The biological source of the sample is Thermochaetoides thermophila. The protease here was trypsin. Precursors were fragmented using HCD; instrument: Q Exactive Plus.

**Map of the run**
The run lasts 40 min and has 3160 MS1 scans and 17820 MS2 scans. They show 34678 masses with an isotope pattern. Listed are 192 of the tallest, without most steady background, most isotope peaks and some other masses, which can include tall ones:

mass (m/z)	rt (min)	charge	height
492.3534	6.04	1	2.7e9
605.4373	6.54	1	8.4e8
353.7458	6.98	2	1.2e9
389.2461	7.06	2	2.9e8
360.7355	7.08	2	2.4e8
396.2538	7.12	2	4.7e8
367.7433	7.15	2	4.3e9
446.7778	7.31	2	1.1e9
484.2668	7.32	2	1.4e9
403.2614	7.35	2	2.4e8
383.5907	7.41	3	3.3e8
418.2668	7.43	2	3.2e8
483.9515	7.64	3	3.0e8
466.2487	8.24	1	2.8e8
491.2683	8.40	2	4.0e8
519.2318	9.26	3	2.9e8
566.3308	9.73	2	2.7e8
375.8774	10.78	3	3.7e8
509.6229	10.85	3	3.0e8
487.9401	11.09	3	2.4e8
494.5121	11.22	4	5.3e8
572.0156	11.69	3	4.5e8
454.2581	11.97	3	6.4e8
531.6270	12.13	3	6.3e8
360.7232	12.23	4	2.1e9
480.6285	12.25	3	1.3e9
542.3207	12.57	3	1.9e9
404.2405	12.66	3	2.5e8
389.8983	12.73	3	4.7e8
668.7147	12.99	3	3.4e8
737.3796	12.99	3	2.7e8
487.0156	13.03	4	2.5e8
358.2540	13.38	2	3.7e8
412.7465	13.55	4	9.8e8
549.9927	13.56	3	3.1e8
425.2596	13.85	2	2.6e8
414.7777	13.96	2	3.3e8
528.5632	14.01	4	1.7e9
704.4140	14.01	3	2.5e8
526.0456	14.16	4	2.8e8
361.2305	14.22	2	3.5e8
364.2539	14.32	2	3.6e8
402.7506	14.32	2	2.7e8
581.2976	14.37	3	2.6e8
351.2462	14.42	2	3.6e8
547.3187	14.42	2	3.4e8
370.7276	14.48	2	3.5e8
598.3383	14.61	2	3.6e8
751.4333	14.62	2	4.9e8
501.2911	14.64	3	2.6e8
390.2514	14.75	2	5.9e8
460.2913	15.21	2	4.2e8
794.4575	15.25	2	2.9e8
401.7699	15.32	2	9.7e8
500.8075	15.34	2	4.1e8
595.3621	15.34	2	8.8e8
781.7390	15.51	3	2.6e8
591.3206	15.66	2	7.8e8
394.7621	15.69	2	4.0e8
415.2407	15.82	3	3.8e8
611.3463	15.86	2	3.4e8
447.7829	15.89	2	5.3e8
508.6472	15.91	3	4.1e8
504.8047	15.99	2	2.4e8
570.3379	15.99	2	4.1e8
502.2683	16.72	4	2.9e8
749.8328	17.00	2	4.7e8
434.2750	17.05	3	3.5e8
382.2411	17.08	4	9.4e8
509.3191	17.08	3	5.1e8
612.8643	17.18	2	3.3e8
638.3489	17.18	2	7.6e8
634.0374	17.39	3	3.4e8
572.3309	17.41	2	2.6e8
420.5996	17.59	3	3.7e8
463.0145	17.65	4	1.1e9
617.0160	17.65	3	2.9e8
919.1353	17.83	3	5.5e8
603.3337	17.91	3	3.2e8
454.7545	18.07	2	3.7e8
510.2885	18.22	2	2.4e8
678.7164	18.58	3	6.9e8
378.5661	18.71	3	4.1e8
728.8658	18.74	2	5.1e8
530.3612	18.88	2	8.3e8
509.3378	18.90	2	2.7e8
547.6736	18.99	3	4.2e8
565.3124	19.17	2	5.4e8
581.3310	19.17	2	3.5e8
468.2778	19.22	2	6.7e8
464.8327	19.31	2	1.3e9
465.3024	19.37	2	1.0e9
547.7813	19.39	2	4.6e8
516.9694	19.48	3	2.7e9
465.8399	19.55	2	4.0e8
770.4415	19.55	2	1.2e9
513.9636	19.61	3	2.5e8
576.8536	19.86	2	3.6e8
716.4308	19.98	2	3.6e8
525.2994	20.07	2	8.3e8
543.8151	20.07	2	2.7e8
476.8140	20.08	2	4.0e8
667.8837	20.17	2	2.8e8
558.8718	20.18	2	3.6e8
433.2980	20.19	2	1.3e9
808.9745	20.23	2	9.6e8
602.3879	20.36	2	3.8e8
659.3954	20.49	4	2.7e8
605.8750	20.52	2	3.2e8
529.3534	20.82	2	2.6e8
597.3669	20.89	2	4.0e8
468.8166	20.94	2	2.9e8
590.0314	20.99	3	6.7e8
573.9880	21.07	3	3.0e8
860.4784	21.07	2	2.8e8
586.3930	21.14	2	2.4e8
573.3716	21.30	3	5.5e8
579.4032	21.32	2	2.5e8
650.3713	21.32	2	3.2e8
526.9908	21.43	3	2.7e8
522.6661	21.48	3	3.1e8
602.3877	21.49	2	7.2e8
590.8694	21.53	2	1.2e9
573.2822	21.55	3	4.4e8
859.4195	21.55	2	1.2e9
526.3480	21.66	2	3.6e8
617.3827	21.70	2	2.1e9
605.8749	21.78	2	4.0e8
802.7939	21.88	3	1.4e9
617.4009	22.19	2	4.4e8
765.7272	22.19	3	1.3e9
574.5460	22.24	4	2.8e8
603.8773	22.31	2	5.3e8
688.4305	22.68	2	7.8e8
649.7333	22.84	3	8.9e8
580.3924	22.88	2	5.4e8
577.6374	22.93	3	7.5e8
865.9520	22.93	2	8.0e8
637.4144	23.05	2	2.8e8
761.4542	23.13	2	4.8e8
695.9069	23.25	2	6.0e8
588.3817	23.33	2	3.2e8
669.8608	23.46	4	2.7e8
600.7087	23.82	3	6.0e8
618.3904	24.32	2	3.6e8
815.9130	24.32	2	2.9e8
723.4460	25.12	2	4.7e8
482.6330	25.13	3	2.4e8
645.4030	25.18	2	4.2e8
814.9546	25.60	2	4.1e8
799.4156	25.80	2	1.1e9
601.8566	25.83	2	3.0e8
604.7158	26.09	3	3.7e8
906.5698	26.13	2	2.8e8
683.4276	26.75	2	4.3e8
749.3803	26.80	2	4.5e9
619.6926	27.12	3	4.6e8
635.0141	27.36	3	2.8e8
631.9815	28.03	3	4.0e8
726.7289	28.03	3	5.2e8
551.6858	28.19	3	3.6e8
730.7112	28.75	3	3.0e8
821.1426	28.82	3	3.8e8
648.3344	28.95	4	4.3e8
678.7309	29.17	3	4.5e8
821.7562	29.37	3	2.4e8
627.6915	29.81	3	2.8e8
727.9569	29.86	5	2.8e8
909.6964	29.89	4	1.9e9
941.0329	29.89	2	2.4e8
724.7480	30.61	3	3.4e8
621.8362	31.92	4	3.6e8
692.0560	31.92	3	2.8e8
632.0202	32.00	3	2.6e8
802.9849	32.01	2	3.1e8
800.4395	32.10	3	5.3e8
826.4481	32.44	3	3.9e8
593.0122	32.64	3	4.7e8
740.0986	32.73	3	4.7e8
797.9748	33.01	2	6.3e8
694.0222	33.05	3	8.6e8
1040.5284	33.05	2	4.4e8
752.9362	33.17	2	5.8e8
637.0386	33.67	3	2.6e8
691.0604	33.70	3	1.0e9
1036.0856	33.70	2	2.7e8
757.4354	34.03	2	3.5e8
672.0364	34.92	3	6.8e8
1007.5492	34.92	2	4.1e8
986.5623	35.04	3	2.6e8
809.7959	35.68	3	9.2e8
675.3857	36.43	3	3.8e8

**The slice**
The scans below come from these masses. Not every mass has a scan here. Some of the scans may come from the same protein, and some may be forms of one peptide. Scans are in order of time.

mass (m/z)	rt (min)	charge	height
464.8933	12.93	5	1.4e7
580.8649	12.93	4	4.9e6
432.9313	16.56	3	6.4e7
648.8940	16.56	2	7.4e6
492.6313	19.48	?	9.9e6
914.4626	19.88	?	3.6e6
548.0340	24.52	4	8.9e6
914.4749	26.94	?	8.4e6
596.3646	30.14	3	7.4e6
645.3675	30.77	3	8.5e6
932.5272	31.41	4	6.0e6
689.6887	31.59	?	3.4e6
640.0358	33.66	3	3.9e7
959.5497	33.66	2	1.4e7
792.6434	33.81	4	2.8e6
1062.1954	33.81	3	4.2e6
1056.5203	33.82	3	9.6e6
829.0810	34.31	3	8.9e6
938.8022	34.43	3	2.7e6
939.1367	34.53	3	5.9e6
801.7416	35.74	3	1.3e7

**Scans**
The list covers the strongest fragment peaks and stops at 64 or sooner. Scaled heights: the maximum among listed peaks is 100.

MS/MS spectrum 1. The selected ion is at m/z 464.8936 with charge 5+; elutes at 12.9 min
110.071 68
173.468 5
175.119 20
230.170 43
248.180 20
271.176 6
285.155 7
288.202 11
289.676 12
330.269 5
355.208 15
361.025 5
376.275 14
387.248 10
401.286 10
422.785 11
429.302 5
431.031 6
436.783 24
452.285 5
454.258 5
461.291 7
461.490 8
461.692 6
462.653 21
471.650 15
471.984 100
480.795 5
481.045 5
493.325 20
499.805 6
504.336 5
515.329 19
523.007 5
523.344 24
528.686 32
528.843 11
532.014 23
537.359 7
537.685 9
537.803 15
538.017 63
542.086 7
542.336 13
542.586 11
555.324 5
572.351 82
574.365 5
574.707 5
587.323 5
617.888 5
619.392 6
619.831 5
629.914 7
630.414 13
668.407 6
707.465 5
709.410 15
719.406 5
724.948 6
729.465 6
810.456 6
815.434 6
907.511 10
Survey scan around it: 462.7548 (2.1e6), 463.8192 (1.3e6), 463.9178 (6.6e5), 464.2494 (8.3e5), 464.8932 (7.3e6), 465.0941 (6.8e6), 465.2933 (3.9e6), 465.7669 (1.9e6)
Leading candidate: (tmt)-EK(tmt)GVLAK(tmt)PTHGNIIR
Confidence: 99%
Also possible: none found
From: Ornithine aminotransferase (CTHT_0070940, G0SFI4, Chaetomium thermophilum)
Fragment ions:
110.07,imm. H
175.12,y(1)
230.17,tag ion
271.18,y(2)-NH3
285.16,internal GNI
288.20,y(2)
355.21,y(6)++
387.25,b(3)++
401.29,y(3)
429.30,internal AK(tmt)
436.78,b(4)++
454.26,y(8)++
461.29,parent-H2O^5
461.49,parent-NH3^5
461.69,parent-NH3^5 isotope
471.98,b(7)+++
493.33,b(5)++
504.34,b(8)+++
515.33,y(4)
528.84,b(6)++
538.02,b(9)+++
555.32,y(5)-NH3
572.35,y(5)
668.41,y(10)++
707.47,b(7)++
709.41,y(6)
724.95,y(11)++
810.46,y(7)
907.51,y(8)

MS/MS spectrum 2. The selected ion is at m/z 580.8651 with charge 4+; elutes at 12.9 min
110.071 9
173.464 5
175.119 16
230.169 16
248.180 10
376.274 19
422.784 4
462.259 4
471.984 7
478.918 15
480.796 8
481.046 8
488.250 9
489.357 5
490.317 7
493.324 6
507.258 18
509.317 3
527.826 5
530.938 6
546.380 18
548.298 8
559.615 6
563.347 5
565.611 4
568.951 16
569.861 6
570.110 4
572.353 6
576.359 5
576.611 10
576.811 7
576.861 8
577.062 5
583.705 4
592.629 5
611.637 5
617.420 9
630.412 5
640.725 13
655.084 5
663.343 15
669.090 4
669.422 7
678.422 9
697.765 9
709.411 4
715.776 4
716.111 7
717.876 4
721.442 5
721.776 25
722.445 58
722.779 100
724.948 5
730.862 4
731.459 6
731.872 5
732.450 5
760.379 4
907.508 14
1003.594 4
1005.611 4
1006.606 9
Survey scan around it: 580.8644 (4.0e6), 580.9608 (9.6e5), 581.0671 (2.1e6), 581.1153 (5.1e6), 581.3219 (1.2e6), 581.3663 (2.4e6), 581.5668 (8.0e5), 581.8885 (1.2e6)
The same neutral mass as scan 1, at another charge and at about the same time. Shared peaks include that scan's b(5)++, b(7)+++, y(1), y(5), y(6), y(8) and y(11)++.
Leading candidate: (tmt)-EK(tmt)GVLAK(tmt)PTHGNIIR
Confidence: 99%
Also possible: none found
From: Ornithine aminotransferase (CTHT_0070940, G0SFI4, Chaetomium thermophilum)
Fragment ions:
110.07,imm. H
175.12,y(1)
230.17,tag ion
471.98,b(7)+++
493.32,b(5)++
572.35,y(5)
576.36,parent-H2O++++
576.61,parent-NH3++++
576.86,parent-NH3++++ isotope
583.71,b(10)+++
640.73,b(12)+++
678.42,b(13)+++
709.41,y(6)
716.11,b(14)+++
724.95,y(11)++
907.51,y(8)

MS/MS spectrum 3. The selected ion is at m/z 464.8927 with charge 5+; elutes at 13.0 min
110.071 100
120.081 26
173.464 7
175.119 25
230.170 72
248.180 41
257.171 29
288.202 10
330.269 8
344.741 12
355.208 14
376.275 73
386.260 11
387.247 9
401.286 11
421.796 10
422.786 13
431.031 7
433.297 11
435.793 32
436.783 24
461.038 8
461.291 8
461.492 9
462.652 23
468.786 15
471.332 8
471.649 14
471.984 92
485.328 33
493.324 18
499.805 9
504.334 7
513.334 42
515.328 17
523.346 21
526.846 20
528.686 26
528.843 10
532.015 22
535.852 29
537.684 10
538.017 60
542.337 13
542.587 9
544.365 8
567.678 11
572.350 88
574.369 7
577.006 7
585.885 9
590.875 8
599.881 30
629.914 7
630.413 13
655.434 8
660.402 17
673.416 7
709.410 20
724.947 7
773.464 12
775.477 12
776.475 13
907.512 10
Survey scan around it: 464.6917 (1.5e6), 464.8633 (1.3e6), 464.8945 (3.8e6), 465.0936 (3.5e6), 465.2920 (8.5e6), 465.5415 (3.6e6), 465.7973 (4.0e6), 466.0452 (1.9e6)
Same neutral mass as scan 2, in a different charge state and at about the same time. Recurring here: that scan's b(5)++, b(7)+++, y(1), y(5), y(6), y(8) and y(11)++.
Leading candidate: (tmt)-EK(tmt)GVLAK(tmt)PTHGNIIR
Confidence: 99%
Also possible: none found
From: Ornithine aminotransferase (CTHT_0070940, G0SFI4, Chaetomium thermophilum)
Fragment ions:
110.07,imm. H
175.12,y(1)
230.17,tag ion
288.20,y(2)
355.21,y(6)++
387.25,b(3)++
401.29,y(3)
436.78,b(4)++
461.29,parent-H2O^5
461.49,parent-NH3^5
471.98,b(7)+++
493.32,b(5)++
504.33,b(8)+++
515.33,y(4)
528.84,b(6)++
538.02,b(9)+++
572.35,y(5)
709.41,y(6)
724.95,y(11)++
907.51,y(8)

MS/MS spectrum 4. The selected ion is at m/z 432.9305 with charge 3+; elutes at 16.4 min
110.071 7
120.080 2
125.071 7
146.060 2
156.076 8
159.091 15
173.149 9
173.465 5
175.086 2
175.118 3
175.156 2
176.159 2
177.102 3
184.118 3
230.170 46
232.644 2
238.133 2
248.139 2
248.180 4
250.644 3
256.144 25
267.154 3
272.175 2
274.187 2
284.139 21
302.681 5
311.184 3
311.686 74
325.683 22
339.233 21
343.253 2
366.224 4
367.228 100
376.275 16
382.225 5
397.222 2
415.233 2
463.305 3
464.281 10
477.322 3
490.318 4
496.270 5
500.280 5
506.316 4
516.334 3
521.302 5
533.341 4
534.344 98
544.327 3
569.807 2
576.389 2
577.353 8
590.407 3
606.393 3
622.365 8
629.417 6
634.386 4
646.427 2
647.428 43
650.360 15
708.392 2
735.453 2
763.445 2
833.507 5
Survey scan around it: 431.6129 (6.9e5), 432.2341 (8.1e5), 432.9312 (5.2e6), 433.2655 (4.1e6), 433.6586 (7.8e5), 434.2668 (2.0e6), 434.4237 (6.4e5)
Leading candidate: (tmt)-HPWLTGK(tmt)
Confidence: 95%
Also possible: none found
From: calcium/calmodulin-dependent protein kinase (CTHT_0057770, G0SCM6, Chaetomium thermophilum)
Fragment ions:
110.07,imm. H
159.09,imm. W
184.12,b(1)++
230.17,tag ion
232.64,b(2)++
256.14,internal PW-CO
284.14,internal PW
325.68,b(3)++
339.23,a(1)
367.23,b(1)
376.28,y(1)
382.23,b(4)++
397.22,internal PWL
464.28,b(2)
516.33,y(3)-H2O
534.34,y(3)
622.37,a(3)
629.42,y(4)-H2O
647.43,y(4)
650.36,b(3)
735.45,a(4)
763.45,b(4)
833.51,y(5)

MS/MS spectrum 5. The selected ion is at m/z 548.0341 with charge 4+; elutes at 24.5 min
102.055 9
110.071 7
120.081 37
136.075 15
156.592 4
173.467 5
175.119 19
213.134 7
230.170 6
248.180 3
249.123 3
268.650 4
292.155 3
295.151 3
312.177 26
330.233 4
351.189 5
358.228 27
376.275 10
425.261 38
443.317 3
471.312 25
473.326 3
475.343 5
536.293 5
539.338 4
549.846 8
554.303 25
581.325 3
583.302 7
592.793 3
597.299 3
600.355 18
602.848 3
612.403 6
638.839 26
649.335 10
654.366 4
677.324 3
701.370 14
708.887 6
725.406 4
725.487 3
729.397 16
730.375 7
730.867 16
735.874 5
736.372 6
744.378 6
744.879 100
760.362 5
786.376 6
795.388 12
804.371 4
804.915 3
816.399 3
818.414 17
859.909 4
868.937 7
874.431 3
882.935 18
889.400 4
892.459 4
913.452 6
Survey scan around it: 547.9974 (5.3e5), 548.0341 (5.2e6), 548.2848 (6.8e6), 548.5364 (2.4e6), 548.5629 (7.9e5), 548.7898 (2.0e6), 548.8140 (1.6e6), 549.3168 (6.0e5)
Leading candidate: (tmt)-QLEEYLRDPDFEIHR
Confidence: 99%
Also possible: none found
From: Putative clathrin binding protein (CTHT_0060800, G0SF49, Chaetomium thermophilum)
Fragment ions:
102.06,imm. E
110.07,imm. H
120.08,imm. F
136.08,imm. Y
156.59,y(2)++
175.12,y(1)
213.13,y(3)++
230.17,tag ion
268.65,y(4)-H2O++
295.15,y(2)-NH3
312.18,y(2)
330.23,a(1)
351.19,y(5)++
358.23,b(1)
425.26,y(3)
443.32,a(2)
471.31,b(2)
536.29,y(4)-H2O
554.30,y(4)
581.33,b(7)++
592.79,y(9)++
600.36,b(3)
638.84,b(8)++
649.34,y(10)++
701.37,y(5)
729.40,b(4)
730.87,y(11)++
735.87,b(10)-H2O++
736.37,b(10)-NH3++
744.88,b(10)++
786.38,y(12)-H2O++
795.39,y(12)++
816.40,y(6)
818.41,b(11)++
859.91,y(13)++
882.94,b(12)++
892.46,b(5)
913.45,y(7)
Likely co-fragmented peptide: (tmt)-HSEFISYPIYLHVK(tmt) [z=4] - y(1) 376.28, y(2) 475.34, b(3) 583.30, y(3) 612.40, y(4) 725.49, b(4) 730.38

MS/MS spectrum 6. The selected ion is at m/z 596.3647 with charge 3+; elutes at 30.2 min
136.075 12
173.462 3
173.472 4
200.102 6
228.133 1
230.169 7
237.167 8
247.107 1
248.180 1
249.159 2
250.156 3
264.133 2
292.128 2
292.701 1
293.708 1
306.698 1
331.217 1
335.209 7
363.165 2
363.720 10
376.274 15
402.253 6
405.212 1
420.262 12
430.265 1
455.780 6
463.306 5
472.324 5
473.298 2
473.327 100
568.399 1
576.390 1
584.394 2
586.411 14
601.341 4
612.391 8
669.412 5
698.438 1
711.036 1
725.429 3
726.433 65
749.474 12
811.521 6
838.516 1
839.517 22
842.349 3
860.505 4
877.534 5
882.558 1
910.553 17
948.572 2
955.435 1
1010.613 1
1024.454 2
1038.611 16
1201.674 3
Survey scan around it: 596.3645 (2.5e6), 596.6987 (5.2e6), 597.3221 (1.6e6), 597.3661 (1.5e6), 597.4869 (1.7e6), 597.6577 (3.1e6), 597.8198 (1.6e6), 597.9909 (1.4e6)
Leading candidate: (tmt)-TAPIGGLAQYLPK(tmt)
Confidence: 99%
Also possible: none found
From: U1 small nuclear ribonucleoprotein 70 kDa-like protein (CTHT_0025670, G0S615, Chaetomium thermophilum)
Fragment ions:
136.08,imm. Y
200.10,internal AQ
228.13,internal IGG
230.17,tag ion
237.17,y(2)++
264.13,internal QY-CO
292.13,internal QY
293.71,y(3)++
331.22,b(1)
363.17,internal AQY
376.27,y(1)
402.25,b(2)
405.21,internal QYL
430.27,y(10)+++
473.33,y(2)
568.40,y(3)-H2O
584.39,a(4)
586.41,y(3)
612.39,b(4)
669.41,b(5)
698.44,a(6)
726.43,b(6)
749.47,y(4)
811.52,a(7)
839.52,b(7)
860.51,y(5)-NH3
877.53,y(5)
882.56,a(8)
910.55,b(8)
948.57,y(6)
1010.61,a(9)
1038.61,b(9)
1201.67,b(10)

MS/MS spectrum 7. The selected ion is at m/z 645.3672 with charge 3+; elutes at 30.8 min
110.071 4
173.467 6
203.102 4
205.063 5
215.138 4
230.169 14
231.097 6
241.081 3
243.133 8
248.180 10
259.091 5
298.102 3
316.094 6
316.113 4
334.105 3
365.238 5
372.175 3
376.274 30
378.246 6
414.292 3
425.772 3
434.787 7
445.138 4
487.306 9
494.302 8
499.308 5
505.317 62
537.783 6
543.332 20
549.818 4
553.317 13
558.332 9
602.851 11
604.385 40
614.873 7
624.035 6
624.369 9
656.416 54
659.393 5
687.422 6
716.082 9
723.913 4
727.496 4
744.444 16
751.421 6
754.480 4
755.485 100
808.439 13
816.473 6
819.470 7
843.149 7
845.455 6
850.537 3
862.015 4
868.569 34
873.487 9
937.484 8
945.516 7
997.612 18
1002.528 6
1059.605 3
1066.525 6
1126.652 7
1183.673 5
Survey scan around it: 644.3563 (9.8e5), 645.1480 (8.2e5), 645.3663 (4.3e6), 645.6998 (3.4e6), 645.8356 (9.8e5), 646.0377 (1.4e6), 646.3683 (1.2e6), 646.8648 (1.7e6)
Leading candidate: (tmt)-ALELVIEEGM(ox)VEK(tmt)
Confidence: 99%
Also possible: none found
From: Ornithine aminotransferase (CTHT_0070940, G0SFI4, Chaetomium thermophilum)
Fragment ions:
205.06,internal GM(ox)
215.14,internal LE-CO
230.17,tag ion
231.10,internal EE-CO
241.08,internal EE-H2O
243.13,internal LE
259.09,internal EE
298.10,internal EEG-H2O
316.09,internal EGM(ox)-H2O
316.11,internal EEG
334.11,internal EGM(ox)
372.18,internal IEE
376.27,y(1)
414.29,b(2)
487.31,y(2)-H2O
505.32,y(2)
543.33,b(3)
604.39,y(3)
624.04,parent-CH4SO+++
624.37,parent-CH4SO+++ isotope
656.42,b(4)
687.42,y(4)-CH4SO
744.44,y(5)-CH4SO
751.42,y(4)
755.49,b(5)
808.44,y(5)
868.57,b(6)
873.49,y(6)-CH4SO
937.48,y(6)
997.61,b(7)
1002.53,y(7)-CH4SO
1066.53,y(7)
1126.65,b(8)
1183.67,b(9)

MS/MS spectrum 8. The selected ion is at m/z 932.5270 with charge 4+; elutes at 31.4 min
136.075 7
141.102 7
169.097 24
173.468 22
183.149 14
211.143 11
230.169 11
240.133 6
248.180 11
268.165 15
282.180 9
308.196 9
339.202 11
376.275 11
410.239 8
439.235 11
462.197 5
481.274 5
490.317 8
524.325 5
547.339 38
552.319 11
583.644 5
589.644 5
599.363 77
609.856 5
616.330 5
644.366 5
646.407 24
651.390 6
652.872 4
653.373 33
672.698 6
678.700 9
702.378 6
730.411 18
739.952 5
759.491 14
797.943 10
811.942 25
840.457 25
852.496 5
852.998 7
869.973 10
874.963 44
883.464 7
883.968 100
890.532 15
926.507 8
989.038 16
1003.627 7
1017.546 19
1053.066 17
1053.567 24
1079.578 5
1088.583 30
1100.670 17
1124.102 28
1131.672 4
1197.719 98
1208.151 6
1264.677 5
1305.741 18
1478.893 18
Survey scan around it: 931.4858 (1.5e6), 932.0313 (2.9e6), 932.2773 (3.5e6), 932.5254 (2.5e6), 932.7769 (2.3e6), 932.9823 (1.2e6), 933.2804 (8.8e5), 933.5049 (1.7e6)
Leading candidate: (tmt)-VK(tmt)ESTQSSPGYGSPLGAAAPALPPIMLVGNK(tmt) via the M+2 peak
Confidence: 99%
Also possible: none found
From: Ras-like protein (CTHT_0051640, G0SDF9, Chaetomium thermophilum)
Fragment ions:
136.08,imm. Y
141.10,internal AP-CO
169.10,internal AP
183.15,internal PL-CO
211.14,internal PL
230.17,tag ion
240.13,internal AAP
268.17,internal PLG
282.18,internal PAL
308.20,internal LPP
339.20,internal PLGA
376.28,y(1)
410.24,internal PLGAA
439.24,internal PPIM
462.20,internal PGYGS
481.27,internal PLGAAA
490.32,y(2)
547.34,y(3)
552.32,internal PPIML
599.36,y(9)++
609.86,b(7)++
644.37,b(8)-H2O++
646.41,y(4)
651.39,internal PPIMLV
653.37,b(8)++
730.41,b(10)++
739.95,y(12)++
759.49,y(5)
811.94,b(11)++
840.46,b(12)++
874.96,b(13)-H2O++
883.97,b(13)++
890.53,y(6)
989.04,b(15)++
1017.55,b(16)++
1053.07,b(17)++
1053.57,b(17)++ isotope
1079.58,b(18)-H2O++
1088.58,b(18)++
1100.67,y(8)
1124.10,b(19)++
1131.67,b(6)
1197.72,y(9)
1208.15,b(21)++
1305.74,b(8)
1478.89,y(12)

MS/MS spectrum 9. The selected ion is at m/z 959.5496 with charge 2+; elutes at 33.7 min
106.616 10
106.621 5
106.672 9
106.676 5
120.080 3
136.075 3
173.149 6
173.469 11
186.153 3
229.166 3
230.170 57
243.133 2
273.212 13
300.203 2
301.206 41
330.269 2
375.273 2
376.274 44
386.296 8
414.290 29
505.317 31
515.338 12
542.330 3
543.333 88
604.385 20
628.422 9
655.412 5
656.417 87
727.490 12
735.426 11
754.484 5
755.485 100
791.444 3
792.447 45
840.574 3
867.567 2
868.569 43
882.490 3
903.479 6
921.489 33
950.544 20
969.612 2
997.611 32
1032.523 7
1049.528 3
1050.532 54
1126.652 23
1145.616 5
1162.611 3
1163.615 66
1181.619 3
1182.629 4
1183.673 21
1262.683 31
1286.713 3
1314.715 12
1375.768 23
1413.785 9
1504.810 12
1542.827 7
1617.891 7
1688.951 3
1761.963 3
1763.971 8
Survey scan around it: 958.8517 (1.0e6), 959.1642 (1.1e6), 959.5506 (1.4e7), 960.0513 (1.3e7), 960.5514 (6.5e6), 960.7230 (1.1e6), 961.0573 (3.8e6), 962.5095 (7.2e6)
Against scan 7, the neutral mass is about 16.00 Da lighter. Shared peaks include scan 7's b(5), b(6), b(7), b(8), b(9), y(1), y(2) and y(3). Shifted by that mass: that scan's y(4) to 735.43, y(5) to 792.45, y(6) to 921.49, y(7) to 1050.53.
Leading candidate: (tmt)-ALELVIEEGMVEK(tmt)
Confidence: 99%
Also possible: none found
From: Ornithine aminotransferase (CTHT_0070940, G0SFI4, Chaetomium thermophilum)
Fragment ions:
230.17,tag ion
243.13,internal LE
273.21,a(1)
301.21,b(1)
376.27,y(1)
386.30,a(2)
414.29,b(2)
505.32,y(2)
515.34,a(3)
543.33,b(3)
604.39,y(3)
628.42,a(4)
656.42,b(4)
727.49,a(5)
735.43,y(4)
755.49,b(5)
792.45,y(5)
840.57,a(6)
868.57,b(6)
903.48,y(6)-H2O
921.49,y(6)
950.54,parent-H2O++
969.61,a(7)
997.61,b(7)
1032.52,y(7)-H2O
1050.53,y(7)
1126.65,b(8)
1163.62,y(8)
1183.67,b(9)
1262.68,y(9)
1286.71,a(10)
1314.72,b(10)
1375.77,y(10)
1413.79,b(11)
1504.81,y(11)
1542.83,b(12)
1617.89,y(12)

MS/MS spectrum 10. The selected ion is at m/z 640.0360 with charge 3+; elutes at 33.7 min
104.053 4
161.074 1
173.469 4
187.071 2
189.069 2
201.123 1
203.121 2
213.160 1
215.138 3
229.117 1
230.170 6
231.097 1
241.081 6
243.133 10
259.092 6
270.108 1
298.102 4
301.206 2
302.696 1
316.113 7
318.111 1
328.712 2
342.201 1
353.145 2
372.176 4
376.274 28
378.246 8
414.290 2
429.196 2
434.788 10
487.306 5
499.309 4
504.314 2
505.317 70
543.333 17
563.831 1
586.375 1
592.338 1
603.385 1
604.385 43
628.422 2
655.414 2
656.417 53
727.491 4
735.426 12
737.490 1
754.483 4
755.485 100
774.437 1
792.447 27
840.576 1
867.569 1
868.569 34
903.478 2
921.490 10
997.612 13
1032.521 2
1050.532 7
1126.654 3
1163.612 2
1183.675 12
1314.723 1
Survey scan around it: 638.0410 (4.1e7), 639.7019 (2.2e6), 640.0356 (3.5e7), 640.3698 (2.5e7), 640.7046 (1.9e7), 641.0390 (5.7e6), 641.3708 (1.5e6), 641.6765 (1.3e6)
The same neutral mass as scan 9, in a different charge state and at about the same time. Shared peaks include that scan's y(1), y(2), y(3), y(4), y(5), y(6), y(7) and y(8).
Leading candidate: (tmt)-ALELVIEEGMVEK(tmt)
Confidence: 99%
Also possible: none found
From: Ornithine aminotransferase (CTHT_0070940, G0SFI4, Chaetomium thermophilum)
Fragment ions:
104.05,imm. M
161.07,internal GM-CO
187.07,internal EG
189.07,internal GM
201.12,internal VE-CO
213.16,internal LV
215.14,internal LE-CO
229.12,internal VE
230.17,tag ion
231.10,internal EE-CO
241.08,internal EE-H2O
243.13,internal LE
259.09,internal EE
298.10,internal EEG-H2O
301.21,b(1)
302.70,y(3)++
316.11,internal EEG
318.11,internal EGM
342.20,internal ELV
372.18,internal IEE
376.27,y(1)
414.29,b(2)
429.20,internal IEEG
487.31,y(2)-H2O
505.32,y(2)
543.33,b(3)
586.38,y(3)-H2O
604.39,y(3)
628.42,a(4)
656.42,b(4)
727.49,a(5)
735.43,y(4)
755.49,b(5)
774.44,y(5)-H2O
792.45,y(5)
840.58,a(6)
868.57,b(6)
903.48,y(6)-H2O
921.49,y(6)
997.61,b(7)
1032.52,y(7)-H2O
1050.53,y(7)
1126.65,b(8)
1163.61,y(8)
1183.68,b(9)
1314.72,b(10)

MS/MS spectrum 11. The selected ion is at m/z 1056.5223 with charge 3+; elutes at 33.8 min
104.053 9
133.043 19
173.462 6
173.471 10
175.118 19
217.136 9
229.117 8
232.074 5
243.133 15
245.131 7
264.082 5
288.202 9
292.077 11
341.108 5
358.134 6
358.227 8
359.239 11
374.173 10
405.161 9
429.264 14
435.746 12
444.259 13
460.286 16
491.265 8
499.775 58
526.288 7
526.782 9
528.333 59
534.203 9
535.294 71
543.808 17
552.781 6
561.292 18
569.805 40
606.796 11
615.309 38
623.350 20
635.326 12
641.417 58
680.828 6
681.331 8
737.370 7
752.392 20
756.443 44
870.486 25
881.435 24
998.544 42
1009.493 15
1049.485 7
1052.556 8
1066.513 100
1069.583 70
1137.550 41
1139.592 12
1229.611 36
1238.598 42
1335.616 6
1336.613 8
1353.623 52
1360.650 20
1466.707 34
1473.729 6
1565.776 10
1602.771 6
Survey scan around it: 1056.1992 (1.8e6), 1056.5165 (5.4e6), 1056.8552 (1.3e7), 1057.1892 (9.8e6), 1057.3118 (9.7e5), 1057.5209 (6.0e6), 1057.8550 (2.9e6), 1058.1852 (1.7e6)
Leading candidate: (tmt)-QAVIDNQAC(cam)MLEVLDTAGQEEYTALR
Confidence: 99%
Also possible: none found
From: Ras-like protein (CTHT_0051640, G0SDF9, Chaetomium thermophilum)
Fragment ions:
104.05,imm. M
133.04,imm. C(cam)
175.12,y(1)
217.14,internal ML-CO
229.12,internal ID
232.07,internal AC(cam)
243.13,internal LE
245.13,internal ML
264.08,internal C(cam)M-CO
288.20,y(2)
292.08,internal C(cam)M
358.13,internal DNQ
358.23,b(1)
359.24,y(3)
374.17,internal MLE
405.16,internal C(cam)ML
429.26,b(2)
460.29,y(4)
528.33,b(3)
534.20,internal C(cam)MLE
623.35,y(5)
641.42,b(4)
752.39,y(6)
756.44,b(5)
870.49,b(6)
881.44,y(7)
998.54,b(7)
1009.49,y(8)
1049.49,y(9)-NH3
1052.56,b(8)-NH3
1066.51,y(9)
1069.58,b(8)
1137.55,y(10)
1229.61,b(9)
1238.60,y(11)
1335.62,y(12)-H2O
1336.61,y(12)-H2O isotope
1353.62,y(12)
1360.65,b(10)
1466.71,y(13)
1473.73,b(11)
1565.78,y(14)
1602.77,b(12)

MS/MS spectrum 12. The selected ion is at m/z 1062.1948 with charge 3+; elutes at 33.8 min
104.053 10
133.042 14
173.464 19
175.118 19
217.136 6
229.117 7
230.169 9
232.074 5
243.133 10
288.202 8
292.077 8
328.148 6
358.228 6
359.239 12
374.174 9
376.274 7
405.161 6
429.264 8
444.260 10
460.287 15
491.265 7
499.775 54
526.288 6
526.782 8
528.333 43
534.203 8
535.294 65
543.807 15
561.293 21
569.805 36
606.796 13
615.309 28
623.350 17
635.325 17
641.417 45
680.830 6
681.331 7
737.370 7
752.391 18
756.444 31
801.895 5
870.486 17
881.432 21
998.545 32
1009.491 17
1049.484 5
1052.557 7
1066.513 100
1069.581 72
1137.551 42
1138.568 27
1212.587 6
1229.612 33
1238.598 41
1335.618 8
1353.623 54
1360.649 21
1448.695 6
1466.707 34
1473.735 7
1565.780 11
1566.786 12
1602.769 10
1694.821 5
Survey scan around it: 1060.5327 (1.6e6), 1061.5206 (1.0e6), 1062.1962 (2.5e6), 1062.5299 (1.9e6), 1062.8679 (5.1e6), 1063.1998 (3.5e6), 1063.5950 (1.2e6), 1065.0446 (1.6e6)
Leading candidate: (tmt)-QAVIDNQAC(cam)M(ox)LEVLDTAGQEEYTALR via the M+1 peak
Confidence: 90%
Also possible: none found
From: Ras-like protein (CTHT_0051640, G0SDF9, Chaetomium thermophilum)
Fragment ions:
104.05,imm. M
133.04,imm. C(cam)
175.12,y(1)
229.12,internal ID
230.17,tag ion
232.07,internal AC(cam)
243.13,internal LE
288.20,y(2)
358.23,b(1)
359.24,y(3)
429.26,b(2)
460.29,y(4)
528.33,b(3)
623.35,y(5)
641.42,b(4)
752.39,y(6)
756.44,b(5)
870.49,b(6)
881.43,y(7)
998.55,b(7)
1009.49,y(8)
1049.48,y(9)-NH3
1052.56,b(8)-NH3
1066.51,y(9)
1069.58,b(8)
1137.55,y(10)
1212.59,b(9)-NH3
1229.61,b(9)
1238.60,y(11)
1335.62,y(12)-H2O
1353.62,y(12)
1448.70,y(13)-H2O
1466.71,y(13)
1565.78,y(14)
1566.79,y(14) isotope
1694.82,y(15)

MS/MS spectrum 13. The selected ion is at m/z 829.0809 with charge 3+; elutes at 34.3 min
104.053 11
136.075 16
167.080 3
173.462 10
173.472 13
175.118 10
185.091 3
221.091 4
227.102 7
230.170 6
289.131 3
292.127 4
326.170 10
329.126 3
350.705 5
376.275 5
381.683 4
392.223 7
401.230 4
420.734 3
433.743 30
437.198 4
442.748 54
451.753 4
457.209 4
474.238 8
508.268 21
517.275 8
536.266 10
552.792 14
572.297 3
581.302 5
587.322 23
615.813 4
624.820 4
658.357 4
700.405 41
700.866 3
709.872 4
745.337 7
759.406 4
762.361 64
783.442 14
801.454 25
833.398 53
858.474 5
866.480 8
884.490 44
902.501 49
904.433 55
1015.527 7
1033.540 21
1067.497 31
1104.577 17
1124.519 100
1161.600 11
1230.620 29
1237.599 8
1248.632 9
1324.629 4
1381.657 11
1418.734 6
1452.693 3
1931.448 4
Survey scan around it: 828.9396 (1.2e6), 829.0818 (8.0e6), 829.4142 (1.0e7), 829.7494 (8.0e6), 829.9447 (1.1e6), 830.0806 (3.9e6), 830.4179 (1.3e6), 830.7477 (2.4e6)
Leading candidate: (tmt)-DELLTTMAGSLGYAAPEVMMR
Confidence: 99%
Also possible: none found
From: calcium/calmodulin-dependent protein kinase (CTHT_0057770, G0SCM6, Chaetomium thermophilum)
Fragment ions:
104.05,imm. M
136.08,imm. Y
175.12,y(1)
221.09,internal GY
227.10,internal PE
230.17,tag ion
289.13,y(2)-NH3
292.13,internal GYA
326.17,internal PEV
381.68,y(6)++
437.20,y(3)
457.21,internal PEVM
474.24,b(2)
536.27,y(4)
587.32,b(3)
700.41,b(4)
745.34,y(6)-NH3
762.36,y(6)
783.44,b(5)-H2O
801.45,b(5)
833.40,y(7)
884.49,b(6)-H2O
902.50,b(6)
904.43,y(8)
1015.53,b(7)-H2O
1033.54,b(7)
1067.50,y(9)
1104.58,b(8)
1124.52,y(10)
1161.60,b(9)
1230.62,b(10)-H2O
1237.60,y(11)
1248.63,b(10)
1324.63,y(12)
1381.66,y(13)
1418.73,b(12)
1452.69,y(14)

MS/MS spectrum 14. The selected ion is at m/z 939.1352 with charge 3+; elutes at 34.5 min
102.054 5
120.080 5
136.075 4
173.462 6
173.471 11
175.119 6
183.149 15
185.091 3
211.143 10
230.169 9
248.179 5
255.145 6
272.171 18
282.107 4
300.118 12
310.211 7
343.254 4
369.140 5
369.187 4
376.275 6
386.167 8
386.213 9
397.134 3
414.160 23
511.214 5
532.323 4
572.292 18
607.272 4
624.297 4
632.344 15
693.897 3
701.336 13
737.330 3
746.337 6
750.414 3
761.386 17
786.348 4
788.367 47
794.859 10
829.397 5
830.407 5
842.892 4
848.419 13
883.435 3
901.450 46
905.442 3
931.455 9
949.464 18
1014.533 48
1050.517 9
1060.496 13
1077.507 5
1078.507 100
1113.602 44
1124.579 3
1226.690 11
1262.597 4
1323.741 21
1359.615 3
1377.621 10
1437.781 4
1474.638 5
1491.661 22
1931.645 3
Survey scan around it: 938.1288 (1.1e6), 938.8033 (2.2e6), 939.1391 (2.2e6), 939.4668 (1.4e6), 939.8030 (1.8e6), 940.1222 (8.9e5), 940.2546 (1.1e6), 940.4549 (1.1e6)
Leading candidate: (tmt)-LSSDESTEPSDNPIVLLSEWNPR via the M+1 peak
Confidence: 99%
Also possible: none found
From: WD40 repeat-containing protein (CTHT_0004520, G0RXW4, Chaetomium thermophilum)
Fragment ions:
102.05,imm. E
175.12,y(1)
183.15,internal PI-CO
185.09,internal PS
211.14,internal PI
230.17,tag ion
255.15,y(2)-NH3
272.17,y(2)
282.11,internal PSD-H2O
300.12,internal PSD
310.21,internal PIV
343.25,b(1)
369.19,y(3)-NH3
386.21,y(3)
414.16,internal PSDN
511.21,internal PSDNP
572.29,y(4)
624.30,internal PSDNPI
632.34,b(4)
701.34,y(5)
761.39,b(5)
788.37,y(6)
830.41,b(6)-H2O
848.42,b(6)
883.44,y(7)-H2O
901.45,y(7)
931.46,b(7)-H2O
949.46,b(7)
1014.53,y(8)
1050.52,a(8)
1060.50,b(8)-H2O
1078.51,b(8)
1113.60,y(9)
1226.69,y(10)
1262.60,b(10)
1323.74,y(11)
1359.62,b(11)-H2O
1377.62,b(11)
1437.78,y(12)
1474.64,b(12)-NH3
1491.66,b(12)

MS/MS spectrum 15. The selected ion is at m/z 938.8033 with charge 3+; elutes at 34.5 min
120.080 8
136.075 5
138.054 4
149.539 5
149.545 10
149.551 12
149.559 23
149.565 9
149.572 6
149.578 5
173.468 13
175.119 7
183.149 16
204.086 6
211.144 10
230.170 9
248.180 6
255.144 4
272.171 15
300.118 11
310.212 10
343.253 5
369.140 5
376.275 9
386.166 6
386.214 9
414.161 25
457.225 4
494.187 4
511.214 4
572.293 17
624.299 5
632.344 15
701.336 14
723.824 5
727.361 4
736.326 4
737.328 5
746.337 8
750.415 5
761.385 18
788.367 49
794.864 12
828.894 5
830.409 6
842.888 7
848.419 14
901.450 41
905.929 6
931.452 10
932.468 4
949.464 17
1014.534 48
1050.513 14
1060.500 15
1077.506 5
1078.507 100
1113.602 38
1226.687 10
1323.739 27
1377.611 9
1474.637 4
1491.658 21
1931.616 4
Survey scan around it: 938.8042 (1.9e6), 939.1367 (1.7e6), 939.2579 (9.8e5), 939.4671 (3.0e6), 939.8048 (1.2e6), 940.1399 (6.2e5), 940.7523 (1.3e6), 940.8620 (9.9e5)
Leading candidate: (tmt)-LSSDESTEPSDNPIVLLSEWNPR
Confidence: 99%
Also possible: none found
From: WD40 repeat-containing protein (CTHT_0004520, G0RXW4, Chaetomium thermophilum)
Fragment ions:
175.12,y(1)
183.15,internal PI-CO
211.14,internal PI
230.17,tag ion
255.14,y(2)-NH3
272.17,y(2)
300.12,internal PSD
310.21,internal PIV
343.25,b(1)
386.21,y(3)
414.16,internal PSDN
511.21,internal PSDNP
572.29,y(4)
624.30,internal PSDNPI
632.34,b(4)
701.34,y(5)
761.39,b(5)
788.37,y(6)
830.41,b(6)-H2O
848.42,b(6)
901.45,y(7)
931.45,b(7)-H2O
949.46,b(7)
1014.53,y(8)
1050.51,a(8)
1060.50,b(8)-H2O
1078.51,b(8)
1113.60,y(9)
1226.69,y(10)
1323.74,y(11)
1377.61,b(11)
1474.64,b(12)-NH3
1491.66,b(12)

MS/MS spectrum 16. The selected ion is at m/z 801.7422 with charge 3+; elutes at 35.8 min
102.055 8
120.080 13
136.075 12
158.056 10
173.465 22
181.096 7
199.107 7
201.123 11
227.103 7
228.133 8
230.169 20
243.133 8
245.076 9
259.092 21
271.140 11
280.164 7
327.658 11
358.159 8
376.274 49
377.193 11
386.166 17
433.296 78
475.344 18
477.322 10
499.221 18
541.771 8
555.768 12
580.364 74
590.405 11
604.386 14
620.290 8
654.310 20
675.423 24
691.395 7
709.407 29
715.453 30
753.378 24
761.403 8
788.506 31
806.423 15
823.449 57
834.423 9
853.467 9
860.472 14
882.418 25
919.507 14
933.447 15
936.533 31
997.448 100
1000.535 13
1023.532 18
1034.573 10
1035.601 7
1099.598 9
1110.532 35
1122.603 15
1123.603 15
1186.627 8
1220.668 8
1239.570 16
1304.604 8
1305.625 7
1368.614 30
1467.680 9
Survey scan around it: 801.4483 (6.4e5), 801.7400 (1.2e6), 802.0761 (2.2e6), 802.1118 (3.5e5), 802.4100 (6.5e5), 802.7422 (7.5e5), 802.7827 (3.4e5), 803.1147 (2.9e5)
Leading candidate: (tmt)-YNM(ox)VEDIEEVLNEFGK(tmt)
Confidence: 99%
Also possible: none found
From: Ornithine aminotransferase (CTHT_0070940, G0SFI4, Chaetomium thermophilum)
Fragment ions:
102.06,imm. E
120.08,imm. F
136.08,imm. Y
228.13,internal LN
230.17,tag ion
243.13,internal IE
245.08,internal ED
259.09,internal EE
358.16,internal EDI
376.27,y(1)
433.30,y(2)
580.36,y(3)
654.31,b(3)
691.40,y(4)-H2O
709.41,y(4)
753.38,b(4)
761.40,y(11)++
806.42,y(5)-NH3
823.45,y(5)
882.42,b(5)
919.51,y(6)-NH3
933.45,b(6)-CH4SO
936.53,y(6)
997.45,b(6)
1035.60,y(7)
1110.53,b(7)
1239.57,b(8)
1368.61,b(9)
1467.68,b(10)

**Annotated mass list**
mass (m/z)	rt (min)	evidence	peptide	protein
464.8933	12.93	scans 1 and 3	(tmt)-EK(tmt)GVLAK(tmt)PTHGNIIR	Ornithine aminotransferase (G0SFI4)
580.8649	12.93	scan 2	(tmt)-EK(tmt)GVLAK(tmt)PTHGNIIR	Ornithine aminotransferase (G0SFI4)
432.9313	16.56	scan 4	(tmt)-HPWLTGK(tmt)	calcium/calmodulin-dependent protein kinase (G0SCM6)
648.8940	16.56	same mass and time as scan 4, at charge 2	(tmt)-HPWLTGK(tmt)	calcium/calmodulin-dependent protein kinase (G0SCM6)
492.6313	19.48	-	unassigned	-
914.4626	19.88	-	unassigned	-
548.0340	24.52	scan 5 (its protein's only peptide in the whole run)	(tmt)-QLEEYLRDPDFEIHR	Putative clathrin binding protein (G0SF49) (rests on one peptide)
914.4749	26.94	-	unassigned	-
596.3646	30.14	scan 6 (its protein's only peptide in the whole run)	(tmt)-TAPIGGLAQYLPK(tmt)	U1 small nuclear ribonucleoprotein 70 kDa-like protein (G0S615) (rests on one peptide)
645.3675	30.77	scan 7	(tmt)-ALELVIEEGM(ox)VEK(tmt)	Ornithine aminotransferase (G0SFI4)
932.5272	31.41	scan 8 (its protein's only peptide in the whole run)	(tmt)-VK(tmt)ESTQSSPGYGSPLGAAAPALPPIMLVGNK(tmt) via the M+2 peak	Ras-like protein (G0SDF9) (rests on one peptide)
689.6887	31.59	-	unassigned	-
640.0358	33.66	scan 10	(tmt)-ALELVIEEGMVEK(tmt)	Ornithine aminotransferase (G0SFI4)
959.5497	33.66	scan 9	(tmt)-ALELVIEEGMVEK(tmt)	Ornithine aminotransferase (G0SFI4)
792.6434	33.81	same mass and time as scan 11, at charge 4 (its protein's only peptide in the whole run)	(tmt)-QAVIDNQAC(cam)MLEVLDTAGQEEYTALR	Ras-like protein (G0SDF9) (rests on one peptide)
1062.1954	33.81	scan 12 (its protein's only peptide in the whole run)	(tmt)-QAVIDNQAC(cam)M(ox)LEVLDTAGQEEYTALR via the M+1 peak	Ras-like protein (G0SDF9) (rests on one peptide)
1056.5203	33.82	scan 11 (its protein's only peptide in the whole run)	(tmt)-QAVIDNQAC(cam)MLEVLDTAGQEEYTALR	Ras-like protein (G0SDF9) (rests on one peptide)
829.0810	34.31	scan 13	(tmt)-DELLTTMAGSLGYAAPEVMMR	calcium/calmodulin-dependent protein kinase (G0SCM6)
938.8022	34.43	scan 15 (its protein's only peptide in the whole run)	(tmt)-LSSDESTEPSDNPIVLLSEWNPR	WD40 repeat-containing protein (G0RXW4) (rests on one peptide)
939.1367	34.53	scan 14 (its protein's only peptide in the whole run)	(tmt)-LSSDESTEPSDNPIVLLSEWNPR via the M+1 peak	WD40 repeat-containing protein (G0RXW4) (rests on one peptide)
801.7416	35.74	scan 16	(tmt)-YNM(ox)VEDIEEVLNEFGK(tmt)	Ornithine aminotransferase (G0SFI4)

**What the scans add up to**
- Scans 1, 2, 3, 7, 9, 10 and 16: 3 peptides of Ornithine aminotransferase (CTHT_0070940, G0SFI4, Chaetomium thermophilum). These scans cover residues 204-219, 333-345 and 398-412 of its 447 residues.
- Scans 4 and 13: 2 peptides of calcium/calmodulin-dependent protein kinase (CTHT_0057770, G0SCM6, Chaetomium thermophilum). These scans cover residues 174-194 and 275-281 of its 413 residues.
- Scans 8, 11 and 12: 2 peptides of Ras-like protein (CTHT_0051640, G0SDF9, Chaetomium thermophilum). These scans cover residues 47-72 and 107-137 of its 233 residues.